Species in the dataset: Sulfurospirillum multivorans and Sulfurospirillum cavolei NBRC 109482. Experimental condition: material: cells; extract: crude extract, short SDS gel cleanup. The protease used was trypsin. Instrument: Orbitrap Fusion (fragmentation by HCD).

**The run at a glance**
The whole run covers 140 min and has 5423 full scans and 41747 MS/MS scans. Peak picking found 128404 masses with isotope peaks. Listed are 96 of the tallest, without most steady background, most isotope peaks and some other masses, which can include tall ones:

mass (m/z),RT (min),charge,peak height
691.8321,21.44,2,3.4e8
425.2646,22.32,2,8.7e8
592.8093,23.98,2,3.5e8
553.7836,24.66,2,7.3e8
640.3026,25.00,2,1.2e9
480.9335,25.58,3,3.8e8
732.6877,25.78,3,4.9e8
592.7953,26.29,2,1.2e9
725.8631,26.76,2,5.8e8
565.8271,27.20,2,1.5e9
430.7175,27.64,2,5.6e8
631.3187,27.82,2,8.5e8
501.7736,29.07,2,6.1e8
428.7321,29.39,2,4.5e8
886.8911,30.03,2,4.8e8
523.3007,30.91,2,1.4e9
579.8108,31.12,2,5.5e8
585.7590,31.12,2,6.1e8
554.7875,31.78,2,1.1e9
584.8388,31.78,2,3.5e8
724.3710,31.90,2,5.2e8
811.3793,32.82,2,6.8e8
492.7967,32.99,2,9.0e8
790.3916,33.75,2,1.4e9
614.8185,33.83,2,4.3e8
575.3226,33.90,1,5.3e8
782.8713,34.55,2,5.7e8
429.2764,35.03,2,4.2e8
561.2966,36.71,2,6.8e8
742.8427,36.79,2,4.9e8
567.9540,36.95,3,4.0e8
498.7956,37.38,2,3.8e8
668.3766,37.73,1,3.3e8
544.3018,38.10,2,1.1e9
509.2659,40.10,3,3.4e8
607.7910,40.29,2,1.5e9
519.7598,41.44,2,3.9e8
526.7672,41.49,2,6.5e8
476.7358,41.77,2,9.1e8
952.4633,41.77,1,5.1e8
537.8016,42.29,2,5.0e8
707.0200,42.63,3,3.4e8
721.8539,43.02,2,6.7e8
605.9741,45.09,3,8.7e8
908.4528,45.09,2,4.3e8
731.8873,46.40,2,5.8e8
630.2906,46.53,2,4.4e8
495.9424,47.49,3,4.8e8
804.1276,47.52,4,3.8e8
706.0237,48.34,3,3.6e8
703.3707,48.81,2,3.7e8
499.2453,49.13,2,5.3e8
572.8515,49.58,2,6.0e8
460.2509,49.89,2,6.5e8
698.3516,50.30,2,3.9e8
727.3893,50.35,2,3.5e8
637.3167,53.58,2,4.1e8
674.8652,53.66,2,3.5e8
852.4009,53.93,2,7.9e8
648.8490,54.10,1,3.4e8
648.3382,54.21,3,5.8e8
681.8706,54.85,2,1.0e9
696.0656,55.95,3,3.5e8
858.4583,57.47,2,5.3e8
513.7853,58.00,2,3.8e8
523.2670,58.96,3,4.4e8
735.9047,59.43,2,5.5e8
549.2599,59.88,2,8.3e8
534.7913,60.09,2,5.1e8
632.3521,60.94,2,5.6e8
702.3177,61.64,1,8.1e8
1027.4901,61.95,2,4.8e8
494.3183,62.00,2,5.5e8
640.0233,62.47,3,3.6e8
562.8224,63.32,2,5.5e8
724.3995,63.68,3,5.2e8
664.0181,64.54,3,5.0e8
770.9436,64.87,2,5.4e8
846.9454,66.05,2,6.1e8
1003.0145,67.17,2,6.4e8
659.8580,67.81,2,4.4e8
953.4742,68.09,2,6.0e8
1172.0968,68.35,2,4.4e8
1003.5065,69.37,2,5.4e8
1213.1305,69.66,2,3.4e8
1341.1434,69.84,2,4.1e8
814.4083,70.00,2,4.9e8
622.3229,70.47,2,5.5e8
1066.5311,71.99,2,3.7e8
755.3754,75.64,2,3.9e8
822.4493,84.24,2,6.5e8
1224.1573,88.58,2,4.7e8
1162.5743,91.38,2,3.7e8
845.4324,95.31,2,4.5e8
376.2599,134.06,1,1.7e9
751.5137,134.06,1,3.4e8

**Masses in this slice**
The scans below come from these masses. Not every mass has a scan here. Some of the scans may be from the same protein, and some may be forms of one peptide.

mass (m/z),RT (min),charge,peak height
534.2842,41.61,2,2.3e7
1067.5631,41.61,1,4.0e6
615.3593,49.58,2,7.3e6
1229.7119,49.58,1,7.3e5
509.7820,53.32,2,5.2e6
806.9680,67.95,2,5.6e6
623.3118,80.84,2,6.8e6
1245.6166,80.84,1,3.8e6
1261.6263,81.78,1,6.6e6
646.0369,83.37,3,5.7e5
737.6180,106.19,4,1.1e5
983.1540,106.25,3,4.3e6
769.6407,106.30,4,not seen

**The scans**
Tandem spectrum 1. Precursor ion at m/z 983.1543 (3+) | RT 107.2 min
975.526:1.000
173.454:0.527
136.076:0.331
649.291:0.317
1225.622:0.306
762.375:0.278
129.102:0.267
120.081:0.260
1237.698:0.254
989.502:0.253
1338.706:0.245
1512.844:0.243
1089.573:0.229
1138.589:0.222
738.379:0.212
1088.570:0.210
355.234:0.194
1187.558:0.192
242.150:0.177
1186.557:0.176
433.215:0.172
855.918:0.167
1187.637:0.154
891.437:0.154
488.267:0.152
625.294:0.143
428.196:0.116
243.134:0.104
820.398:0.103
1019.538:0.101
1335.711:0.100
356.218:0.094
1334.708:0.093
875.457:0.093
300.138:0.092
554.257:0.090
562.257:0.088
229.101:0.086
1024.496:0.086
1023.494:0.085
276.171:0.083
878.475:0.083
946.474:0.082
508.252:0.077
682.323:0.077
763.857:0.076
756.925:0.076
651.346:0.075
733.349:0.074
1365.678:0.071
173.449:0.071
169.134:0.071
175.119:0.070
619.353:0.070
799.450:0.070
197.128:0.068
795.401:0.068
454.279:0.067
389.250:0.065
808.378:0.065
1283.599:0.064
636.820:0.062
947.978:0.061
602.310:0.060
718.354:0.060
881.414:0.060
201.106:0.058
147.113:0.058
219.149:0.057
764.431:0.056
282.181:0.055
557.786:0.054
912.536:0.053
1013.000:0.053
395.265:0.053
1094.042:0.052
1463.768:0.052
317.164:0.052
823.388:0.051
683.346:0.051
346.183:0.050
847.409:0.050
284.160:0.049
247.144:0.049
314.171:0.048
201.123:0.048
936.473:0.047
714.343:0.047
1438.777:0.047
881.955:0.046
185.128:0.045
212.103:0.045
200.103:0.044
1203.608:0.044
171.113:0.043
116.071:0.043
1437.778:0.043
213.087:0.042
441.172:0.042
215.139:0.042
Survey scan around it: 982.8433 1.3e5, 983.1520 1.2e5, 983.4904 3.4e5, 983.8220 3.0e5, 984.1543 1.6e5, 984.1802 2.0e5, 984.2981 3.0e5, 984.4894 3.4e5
Ranked matches: {"STDHLAIGPMYPMAQFVVNLLSESGNR": 0.99}
Ions assigned: {"imm(F)": 120.081, "imm(Y)": 136.076, "y1": 175.119, "int(AIG)": 242.150, "int(PMA)": 300.138, "y3": 346.183, "int(LAIG)": 355.234, "int(PMAQ)": 428.196, "y4": 433.215, "b4": 441.172, "b5": 554.257, "y5": 562.257, "b6": 625.294, "y6": 649.291, "b7": 738.379, "y7": 762.375, "b8": 795.401, "y8": 875.457, "y9": 989.502, "b10": 1023.494, "b10 iso1": 1024.496, "y10": 1088.570, "y10 iso1": 1089.573, "b11": 1186.557, "b11 iso1": 1187.558, "y11": 1187.637, "b12": 1283.599, "y12": 1334.708, "y12 iso1": 1335.711}

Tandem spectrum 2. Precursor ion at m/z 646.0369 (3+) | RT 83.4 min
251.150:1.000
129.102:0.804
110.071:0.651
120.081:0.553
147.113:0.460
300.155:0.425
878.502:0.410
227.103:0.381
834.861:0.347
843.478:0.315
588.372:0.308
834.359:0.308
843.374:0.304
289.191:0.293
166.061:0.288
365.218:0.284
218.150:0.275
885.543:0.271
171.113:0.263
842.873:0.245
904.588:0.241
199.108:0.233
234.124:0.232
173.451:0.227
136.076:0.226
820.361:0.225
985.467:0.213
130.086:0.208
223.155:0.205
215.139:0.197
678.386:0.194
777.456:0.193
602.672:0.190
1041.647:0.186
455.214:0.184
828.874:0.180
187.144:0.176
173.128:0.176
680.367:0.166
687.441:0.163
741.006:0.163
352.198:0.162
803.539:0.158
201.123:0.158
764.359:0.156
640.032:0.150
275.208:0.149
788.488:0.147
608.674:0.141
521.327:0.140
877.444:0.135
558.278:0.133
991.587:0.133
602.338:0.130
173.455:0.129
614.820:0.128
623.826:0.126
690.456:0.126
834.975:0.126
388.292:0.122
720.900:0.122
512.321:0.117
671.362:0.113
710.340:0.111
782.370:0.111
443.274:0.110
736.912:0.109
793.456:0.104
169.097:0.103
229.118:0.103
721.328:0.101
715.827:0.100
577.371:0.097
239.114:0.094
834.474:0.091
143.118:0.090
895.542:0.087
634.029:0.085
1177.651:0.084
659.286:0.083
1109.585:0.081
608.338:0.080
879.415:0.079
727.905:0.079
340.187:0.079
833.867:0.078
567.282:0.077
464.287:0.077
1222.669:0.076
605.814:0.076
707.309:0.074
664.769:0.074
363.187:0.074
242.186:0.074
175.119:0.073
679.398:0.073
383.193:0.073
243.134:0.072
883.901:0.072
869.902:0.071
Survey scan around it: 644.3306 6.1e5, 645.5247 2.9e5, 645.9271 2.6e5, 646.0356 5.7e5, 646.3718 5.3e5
Ranked matches: {"LHTLDDSIHTLILVFAK": 0.99}
Ions assigned: {"imm(H)": 110.071, "imm(F)": 120.081, "y1-H2O": 129.102, "y1-NH3": 130.086, "y1": 147.113, "y2-NH3": 201.123, "y2": 218.150, "a2": 223.155, "b2": 251.150, "y5++": 289.191, "b3": 352.198, "y3": 365.218, "y4": 464.287, "y9-H2O++": 512.321, "y9++": 521.327, "b10-H2O++": 558.278, "b10++": 567.282, "y5": 577.371, "y16+++": 608.338, "y16+++ iso1": 608.674, "b11-H2O++": 614.820, "b11++": 623.826, "precursor-H2O+++": 640.032, "b12-H2O++": 671.362, "b12++": 680.367, "y6": 690.456, "b13-H2O++": 727.905, "b13++": 736.912, "b7-H2O": 764.359, "b7": 782.370, "y7": 803.539, "y15-H2O++": 834.474, "y15-H2O++ iso1": 834.975, "y15++": 843.478, "b8-H2O": 877.444, "y8": 904.588, "y9": 1041.647}

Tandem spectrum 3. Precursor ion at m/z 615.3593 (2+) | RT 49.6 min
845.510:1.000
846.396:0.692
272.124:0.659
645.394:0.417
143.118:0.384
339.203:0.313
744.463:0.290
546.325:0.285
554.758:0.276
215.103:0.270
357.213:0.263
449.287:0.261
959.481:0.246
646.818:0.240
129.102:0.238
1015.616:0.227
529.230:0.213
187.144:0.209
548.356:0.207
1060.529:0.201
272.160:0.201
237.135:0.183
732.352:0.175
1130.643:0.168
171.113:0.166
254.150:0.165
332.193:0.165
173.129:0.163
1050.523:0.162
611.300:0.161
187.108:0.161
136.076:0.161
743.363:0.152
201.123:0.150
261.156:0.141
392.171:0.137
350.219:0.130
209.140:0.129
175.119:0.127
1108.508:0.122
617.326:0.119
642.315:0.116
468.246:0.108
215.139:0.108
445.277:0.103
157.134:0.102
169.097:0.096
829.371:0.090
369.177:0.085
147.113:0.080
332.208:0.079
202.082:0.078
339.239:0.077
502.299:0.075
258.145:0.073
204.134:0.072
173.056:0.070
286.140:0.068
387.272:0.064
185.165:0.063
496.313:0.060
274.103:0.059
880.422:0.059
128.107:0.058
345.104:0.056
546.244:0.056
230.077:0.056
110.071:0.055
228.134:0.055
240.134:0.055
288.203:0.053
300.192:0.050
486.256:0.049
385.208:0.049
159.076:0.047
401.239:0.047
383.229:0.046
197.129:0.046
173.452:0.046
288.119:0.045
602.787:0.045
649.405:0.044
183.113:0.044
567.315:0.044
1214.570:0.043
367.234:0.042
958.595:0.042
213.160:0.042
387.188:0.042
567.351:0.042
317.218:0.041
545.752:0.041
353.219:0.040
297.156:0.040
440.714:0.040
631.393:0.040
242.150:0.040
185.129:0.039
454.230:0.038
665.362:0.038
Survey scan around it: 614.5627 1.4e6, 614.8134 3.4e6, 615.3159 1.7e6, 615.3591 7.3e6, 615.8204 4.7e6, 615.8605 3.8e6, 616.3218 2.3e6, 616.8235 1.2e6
Ranked matches: {"VDGITVVTLANK": 0.99}
Ions assigned: {"y1-H2O": 129.102, "y1": 147.113, "a2": 187.108, "b2": 215.103, "int(GIT-H2O)": 254.150, "y2": 261.156, "b3": 272.124, "int(GIT)": 272.160, "int(DGI)": 286.140, "int(TVV)": 300.192, "y3": 332.193, "a4": 357.213, "b4": 385.208, "int(DGIT)": 387.188, "int(TVVT)": 401.239, "y4": 445.277, "b5-H2O": 468.246, "b5": 486.256, "y5": 546.325, "b6-H2O": 567.315, "y6": 645.394, "y7": 744.463, "y8": 845.510, "y9": 958.595, "y10": 1015.616, "y11": 1130.643}
Likely also present: HVIVVTGDGDGLAIGGNHTIHGC(cam)R, 4+, precursor 614.56. Ions: y1 175.119, b2 237.135, b3 350.219, y3 392.171, b4 449.287, y4 529.230, b5 548.356, y5 642.315, b6 649.405, y6 743.363, y7 880.422, b11 1050.523, y10 1108.508

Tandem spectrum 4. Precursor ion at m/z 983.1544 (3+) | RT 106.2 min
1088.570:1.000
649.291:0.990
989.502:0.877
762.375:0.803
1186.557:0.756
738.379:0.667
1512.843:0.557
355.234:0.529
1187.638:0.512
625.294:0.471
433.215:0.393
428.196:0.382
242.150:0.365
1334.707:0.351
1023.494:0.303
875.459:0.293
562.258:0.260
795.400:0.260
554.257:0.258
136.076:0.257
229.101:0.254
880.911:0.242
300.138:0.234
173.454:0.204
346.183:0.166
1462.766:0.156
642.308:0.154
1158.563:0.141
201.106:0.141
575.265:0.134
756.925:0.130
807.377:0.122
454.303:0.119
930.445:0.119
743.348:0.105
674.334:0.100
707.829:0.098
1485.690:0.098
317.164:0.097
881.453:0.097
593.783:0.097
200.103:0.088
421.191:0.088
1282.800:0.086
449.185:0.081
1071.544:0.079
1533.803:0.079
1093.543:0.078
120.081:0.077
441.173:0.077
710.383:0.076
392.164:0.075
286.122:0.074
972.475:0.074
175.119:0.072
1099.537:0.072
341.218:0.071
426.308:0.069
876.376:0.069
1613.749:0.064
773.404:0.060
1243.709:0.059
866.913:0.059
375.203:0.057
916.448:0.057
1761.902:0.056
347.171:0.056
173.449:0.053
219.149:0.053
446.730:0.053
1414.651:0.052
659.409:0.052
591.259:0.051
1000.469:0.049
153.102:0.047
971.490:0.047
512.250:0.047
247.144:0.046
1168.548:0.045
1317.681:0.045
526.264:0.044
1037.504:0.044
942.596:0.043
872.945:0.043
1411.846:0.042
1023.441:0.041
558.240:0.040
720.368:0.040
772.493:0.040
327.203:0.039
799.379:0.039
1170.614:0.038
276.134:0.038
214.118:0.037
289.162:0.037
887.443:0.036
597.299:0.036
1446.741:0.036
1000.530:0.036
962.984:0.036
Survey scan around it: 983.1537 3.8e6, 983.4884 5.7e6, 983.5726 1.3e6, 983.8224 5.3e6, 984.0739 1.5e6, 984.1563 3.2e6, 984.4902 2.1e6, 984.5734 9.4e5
The same precursor as scan 1. Recurring here: that scan's y5, y6, y7, y8, y9, y10, y11 and y12.
Ranked matches: {"STDHLAIGPMYPMAQFVVNLLSESGNR": 0.99}
Ions assigned: {"imm(F)": 120.081, "imm(Y)": 136.076, "y1": 175.119, "int(AQ)": 200.103, "int(PM-CO)": 201.106, "int(VN)": 214.118, "int(FV-CO)": 219.149, "int(PM)": 229.101, "int(FV)": 247.144, "int(QF)": 276.134, "int(GPM)": 286.122, "y2": 289.162, "int(PMA)": 300.138, "int(VNL)": 327.203, "int(NLL)": 341.218, "y3": 346.183, "int(AQF)": 347.171, "int(QFV)": 375.203, "int(PMY)": 392.164, "int(PMAQ)": 428.196, "y4": 433.215, "b4": 441.173, "b9++": 446.730, "int(GPMY)": 449.185, "b10++": 512.250, "a5": 526.264, "b5": 554.257, "y5": 562.258, "int(PMAQF)": 575.265, "b11++": 593.783, "a6": 597.299, "b6": 625.294, "b12++": 642.308, "y6": 649.291, "int(PMAQFV)": 674.334, "b13++": 707.829, "a7": 710.383, "b7-H2O": 720.368, "b7": 738.379, "b14++": 743.348, "y7": 762.375, "b8": 795.400, "b15++": 807.377, "y16-NH3++": 872.945, "y8": 875.459, "b16++": 880.911, "y16++": 881.453, "b17++": 930.445, "y17++": 962.984, "y9-H2O": 971.490, "y9-NH3": 972.475, "y9": 989.502, "b10": 1023.494, "y10-NH3": 1071.544, "y10": 1088.570, "b20++": 1093.543, "a11": 1158.563, "b11-H2O": 1168.548, "y11-NH3": 1170.614, "b11": 1186.557, "y11": 1187.638, "y12-NH3": 1317.681, "y12": 1334.707, "b13": 1414.651, "y13": 1462.766, "b14": 1485.690, "y14": 1533.803, "b15": 1613.749, "y16": 1761.902}
Likely also present: LQLVPTAWDGIIAGLLTGK, 2+, precursor 983.57. Ions: b2 242.150, b3 355.234, b4 454.303, y7 659.409, y8 772.493, y10 942.596, y12 1243.709, y15 1512.843

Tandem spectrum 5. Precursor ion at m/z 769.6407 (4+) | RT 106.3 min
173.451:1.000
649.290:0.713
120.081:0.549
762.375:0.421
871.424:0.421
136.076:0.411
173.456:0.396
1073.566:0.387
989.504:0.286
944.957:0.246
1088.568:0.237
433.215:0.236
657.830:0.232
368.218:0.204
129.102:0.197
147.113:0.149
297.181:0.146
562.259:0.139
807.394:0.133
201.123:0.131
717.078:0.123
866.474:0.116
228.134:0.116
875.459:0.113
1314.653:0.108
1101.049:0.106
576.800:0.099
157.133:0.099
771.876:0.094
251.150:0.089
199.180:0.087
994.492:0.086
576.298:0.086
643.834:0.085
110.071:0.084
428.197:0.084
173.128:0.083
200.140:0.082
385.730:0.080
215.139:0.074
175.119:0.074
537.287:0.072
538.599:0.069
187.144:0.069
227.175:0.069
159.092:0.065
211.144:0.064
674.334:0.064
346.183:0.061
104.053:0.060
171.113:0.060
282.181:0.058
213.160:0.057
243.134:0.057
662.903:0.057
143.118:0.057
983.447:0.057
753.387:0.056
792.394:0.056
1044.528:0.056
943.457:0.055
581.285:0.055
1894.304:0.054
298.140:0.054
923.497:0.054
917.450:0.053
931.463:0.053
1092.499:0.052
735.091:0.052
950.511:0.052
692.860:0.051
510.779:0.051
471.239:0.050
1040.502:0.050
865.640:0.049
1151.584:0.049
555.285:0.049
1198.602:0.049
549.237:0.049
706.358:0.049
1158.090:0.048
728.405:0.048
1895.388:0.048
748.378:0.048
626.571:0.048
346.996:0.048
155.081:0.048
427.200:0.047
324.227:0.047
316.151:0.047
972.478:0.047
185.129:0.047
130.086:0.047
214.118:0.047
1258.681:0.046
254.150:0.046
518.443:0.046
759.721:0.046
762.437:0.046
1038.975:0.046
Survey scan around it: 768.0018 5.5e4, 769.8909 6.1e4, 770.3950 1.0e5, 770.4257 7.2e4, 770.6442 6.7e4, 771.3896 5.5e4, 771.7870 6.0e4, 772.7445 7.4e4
Relative to scan 4, the neutral mass is about 128.09 Da heavier. Shared peaks include that scan's y3, y4, y5, y6, y7, y8, y9 and y10. Shifted by that mass, divided by the ion's charge: that scan's b6 to 753.387 (b7 here), b7 to 866.474 (b8 here), b8 to 923.497 (b9 here), b9++ to 510.779 (b10++ here), b10 to 1151.584 (b11 here).
Ranked matches: {"KSTDHLAIGPMYPMAQFVVNLLSESGNR": 0.99}
Ions assigned: {"imm(M)": 104.053, "imm(H)": 110.071, "imm(F)": 120.081, "imm(Y)": 136.076, "int(IG-CO)": 143.118, "int(GP)": 155.081, "int(LA-CO)": 157.133, "int(IG)": 171.113, "int(LS-CO)": 173.128, "y1": 175.119, "int(LA)": 185.129, "int(LL-CO)": 199.180, "int(NL-CO)": 200.140, "int(LS)": 201.123, "int(VN)": 214.118, "int(LL)": 227.175, "int(NL)": 228.134, "int(HL)": 251.150, "y3": 346.183, "int(PMAQ)": 428.197, "y4": 433.215, "b13+++": 471.239, "b10++": 510.779, "b15+++": 538.599, "y5": 562.259, "b11++": 576.298, "b11++ iso1": 576.800, "b16+++": 581.285, "y6": 649.290, "b12++": 657.830, "int(PMAQFV)": 674.334, "b13++": 706.358, "b7": 753.387, "y7": 762.375, "b14++": 771.876, "b15++": 807.394, "b8": 866.474, "b16++": 871.424, "y8": 875.459, "b9": 923.497, "b17++": 944.957, "y9-NH3": 972.478, "y9": 989.504, "b18++": 994.492, "y10": 1088.568, "b20++": 1101.049, "b11": 1151.584, "b12": 1314.653}

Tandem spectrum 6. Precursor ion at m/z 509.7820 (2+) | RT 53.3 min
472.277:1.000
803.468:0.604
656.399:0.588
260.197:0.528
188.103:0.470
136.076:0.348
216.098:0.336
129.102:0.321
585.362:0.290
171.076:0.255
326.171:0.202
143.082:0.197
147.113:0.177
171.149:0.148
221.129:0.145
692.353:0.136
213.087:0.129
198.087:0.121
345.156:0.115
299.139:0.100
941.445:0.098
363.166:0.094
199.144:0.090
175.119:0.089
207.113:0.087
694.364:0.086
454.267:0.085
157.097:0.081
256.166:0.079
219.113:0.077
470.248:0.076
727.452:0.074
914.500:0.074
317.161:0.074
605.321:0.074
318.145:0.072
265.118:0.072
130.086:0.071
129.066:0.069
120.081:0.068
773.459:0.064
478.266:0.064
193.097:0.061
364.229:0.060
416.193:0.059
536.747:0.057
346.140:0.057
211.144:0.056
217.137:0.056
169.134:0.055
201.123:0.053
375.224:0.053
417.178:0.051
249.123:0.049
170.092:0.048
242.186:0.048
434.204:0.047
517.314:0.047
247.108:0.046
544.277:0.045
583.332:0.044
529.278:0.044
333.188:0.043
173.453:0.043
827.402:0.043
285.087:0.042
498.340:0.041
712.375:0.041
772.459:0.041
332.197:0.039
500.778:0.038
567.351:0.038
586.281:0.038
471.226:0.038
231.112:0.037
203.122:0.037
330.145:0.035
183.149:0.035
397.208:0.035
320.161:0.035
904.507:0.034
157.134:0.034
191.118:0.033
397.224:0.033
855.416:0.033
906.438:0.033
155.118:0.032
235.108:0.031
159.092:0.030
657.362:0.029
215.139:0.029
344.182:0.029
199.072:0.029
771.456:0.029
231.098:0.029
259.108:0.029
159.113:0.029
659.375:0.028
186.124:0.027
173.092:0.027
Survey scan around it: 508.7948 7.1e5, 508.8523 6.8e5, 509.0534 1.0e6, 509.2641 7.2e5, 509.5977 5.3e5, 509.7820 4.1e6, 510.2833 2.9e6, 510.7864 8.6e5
Ranked matches: {"NTFALPDLK": 0.99}
Ions assigned: {"imm(F)": 120.081, "y1-H2O": 129.102, "y1-NH3": 130.086, "y1": 147.113, "int(LP-CO)": 183.149, "a2": 188.103, "int(FA-CO)": 191.118, "b2-H2O": 198.087, "b2-NH3": 199.072, "int(LP)": 211.144, "int(PD)": 213.087, "b2": 216.098, "int(FA)": 219.113, "int(TF-CO)": 221.129, "int(TF-H2O)": 231.112, "y2-H2O": 242.186, "int(TF)": 249.123, "y2": 260.197, "int(TFA)": 320.161, "int(LPD)": 326.171, "int(FAL)": 332.197, "b3-H2O": 345.156, "b3-NH3": 346.140, "b3": 363.166, "y3": 375.224, "int(ALPD)": 397.208, "b4-H2O": 416.193, "b4-NH3": 417.178, "b4": 434.204, "y4-H2O": 454.267, "y4": 472.277, "precursor-H2O++": 500.778, "b5-H2O": 529.278, "y5-H2O": 567.351, "y5": 585.362, "y6": 656.399, "y7": 803.468, "y8": 904.507}

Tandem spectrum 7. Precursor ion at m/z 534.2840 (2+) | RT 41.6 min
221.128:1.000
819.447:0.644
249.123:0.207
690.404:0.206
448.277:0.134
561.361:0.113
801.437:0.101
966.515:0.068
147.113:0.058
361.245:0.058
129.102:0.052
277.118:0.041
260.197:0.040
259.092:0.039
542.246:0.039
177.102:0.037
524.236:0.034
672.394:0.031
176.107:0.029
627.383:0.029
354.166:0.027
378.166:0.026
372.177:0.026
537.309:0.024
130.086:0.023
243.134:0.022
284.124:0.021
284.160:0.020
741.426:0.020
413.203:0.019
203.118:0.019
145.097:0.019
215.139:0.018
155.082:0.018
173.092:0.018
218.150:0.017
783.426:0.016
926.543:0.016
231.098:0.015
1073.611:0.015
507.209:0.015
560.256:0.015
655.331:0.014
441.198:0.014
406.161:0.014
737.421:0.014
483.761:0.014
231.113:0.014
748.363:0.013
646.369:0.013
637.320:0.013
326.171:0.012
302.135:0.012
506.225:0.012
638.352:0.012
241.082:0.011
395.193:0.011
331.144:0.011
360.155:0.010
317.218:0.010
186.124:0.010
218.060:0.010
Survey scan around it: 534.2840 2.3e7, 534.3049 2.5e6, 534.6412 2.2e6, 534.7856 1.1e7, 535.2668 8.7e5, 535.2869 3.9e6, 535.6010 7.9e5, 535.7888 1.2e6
Ranked matches: {"TFEEISTLK": 0.99}
Ions assigned: {"y1-H2O": 129.102, "y1-NH3": 130.086, "y1": 147.113, "int(TL)": 215.139, "a2": 221.128, "int(EE-CO)": 231.098, "b2-H2O": 231.113, "int(EE-H2O)": 241.082, "int(EI)": 243.134, "b2": 249.123, "int(EE)": 259.092, "y2": 260.197, "int(FE)": 277.118, "int(EEI-H2O)": 354.166, "b3-H2O": 360.155, "y3": 361.245, "int(EEI)": 372.177, "b3": 378.166, "int(FEE)": 406.161, "y4": 448.277, "y8++": 483.761, "b4": 507.209, "y5": 561.361, "y6-H2O": 672.394, "y6": 690.404, "y7-H2O": 801.437, "y7": 819.447, "y8": 966.515}

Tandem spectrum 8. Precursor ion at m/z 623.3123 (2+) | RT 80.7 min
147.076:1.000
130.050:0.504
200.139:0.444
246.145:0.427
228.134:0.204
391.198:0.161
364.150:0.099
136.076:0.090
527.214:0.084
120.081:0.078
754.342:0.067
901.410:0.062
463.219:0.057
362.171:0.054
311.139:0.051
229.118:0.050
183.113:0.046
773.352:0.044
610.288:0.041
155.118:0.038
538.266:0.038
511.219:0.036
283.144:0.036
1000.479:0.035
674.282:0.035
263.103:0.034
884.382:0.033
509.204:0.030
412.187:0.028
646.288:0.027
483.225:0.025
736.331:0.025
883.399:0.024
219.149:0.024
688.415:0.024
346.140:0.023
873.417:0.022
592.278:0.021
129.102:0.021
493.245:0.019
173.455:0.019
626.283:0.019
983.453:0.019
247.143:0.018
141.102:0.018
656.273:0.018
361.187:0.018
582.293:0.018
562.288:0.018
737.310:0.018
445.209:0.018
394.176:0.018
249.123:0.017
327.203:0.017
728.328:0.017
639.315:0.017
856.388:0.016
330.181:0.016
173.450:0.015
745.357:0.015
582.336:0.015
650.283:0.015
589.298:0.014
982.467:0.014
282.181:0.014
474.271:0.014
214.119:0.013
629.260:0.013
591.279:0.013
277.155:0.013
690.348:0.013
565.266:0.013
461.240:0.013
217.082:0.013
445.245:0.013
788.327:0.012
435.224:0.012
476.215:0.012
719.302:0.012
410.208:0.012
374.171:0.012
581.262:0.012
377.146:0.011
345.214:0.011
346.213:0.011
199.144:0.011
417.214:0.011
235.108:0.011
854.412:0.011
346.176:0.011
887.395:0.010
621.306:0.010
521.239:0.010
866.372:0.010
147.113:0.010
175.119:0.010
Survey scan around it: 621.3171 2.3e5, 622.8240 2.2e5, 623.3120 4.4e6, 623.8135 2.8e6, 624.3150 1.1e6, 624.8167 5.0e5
Ranked matches: {"NIYFTDFVVQ": 0.99}
Ions assigned: {"imm(F)": 120.081, "y1-NH3": 130.050, "imm(Y)": 136.076, "y1": 147.076, "int(VV)": 199.144, "a2": 200.139, "int(TD)": 217.082, "int(FV-CO)": 219.149, "b2": 228.134, "y2-NH3": 229.118, "int(DF-CO)": 235.108, "y2": 246.145, "int(FV)": 247.143, "int(FT)": 249.123, "int(DF)": 263.103, "int(IY)": 277.155, "int(YF-CO)": 283.144, "int(YF)": 311.139, "y3-H2O": 327.203, "y3": 345.214, "int(FTD-H2O)": 346.140, "int(FVV)": 346.213, "int(DFV)": 362.171, "int(FTD)": 364.150, "b3-NH3": 374.171, "b3": 391.198, "int(YFT-H2O)": 394.176, "int(YFT)": 412.187, "int(DFVV)": 461.240, "int(TDFV)": 463.219, "y4-H2O": 474.271, "int(FTDF)": 511.219, "b4-NH3": 521.239, "int(YFTD)": 527.214, "b4": 538.266, "y5-H2O": 589.298, "b5-H2O": 621.306, "b5": 639.315, "y6-H2O": 690.348, "b6-H2O": 736.331, "b6-NH3": 737.310, "b6": 754.342, "a7": 873.417, "b7-H2O": 883.399, "b7-NH3": 884.382, "b7": 901.410, "b8-H2O": 982.467, "b8-NH3": 983.453, "b8": 1000.479}

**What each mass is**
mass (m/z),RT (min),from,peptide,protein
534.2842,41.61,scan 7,TFEEISTLK,fliL
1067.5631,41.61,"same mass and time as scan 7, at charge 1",TFEEISTLK,fliL
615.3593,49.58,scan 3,VDGITVVTLANK,Periplasmic protein (A0AA86E0U1)
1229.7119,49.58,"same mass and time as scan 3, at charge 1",VDGITVVTLANK,Periplasmic protein (A0AA86E0U1)
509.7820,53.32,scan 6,NTFALPDLK,Periplasmic protein (A0AA86E0U1)
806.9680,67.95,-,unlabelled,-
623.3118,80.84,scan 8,NIYFTDFVVQ,fliL
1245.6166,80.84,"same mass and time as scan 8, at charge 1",NIYFTDFVVQ,fliL
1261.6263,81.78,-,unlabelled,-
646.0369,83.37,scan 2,LHTLDDSIHTLILVFAK,Periplasmic protein (A0AA86E0U1)
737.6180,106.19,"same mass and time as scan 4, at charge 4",STDHLAIGPMYPMAQFVVNLLSESGNR,fliL
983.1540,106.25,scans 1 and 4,STDHLAIGPMYPMAQFVVNLLSESGNR,fliL
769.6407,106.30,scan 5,KSTDHLAIGPMYPMAQFVVNLLSESGNR,fliL

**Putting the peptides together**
- Scans 1, 4, 5, 7 and 8: 4 peptides of Flagellar protein FliL (fliL, A0AA86DZ43). These scans cover residues 72-99, 137-145 and 169-178 of its 178 residues.
- Scans 2, 3 and 6: 3 peptides of Periplasmic protein (SMUL_2939, A0AA86E0U1). These scans cover residues 58-74, 112-120 and 144-155 of its 175 residues.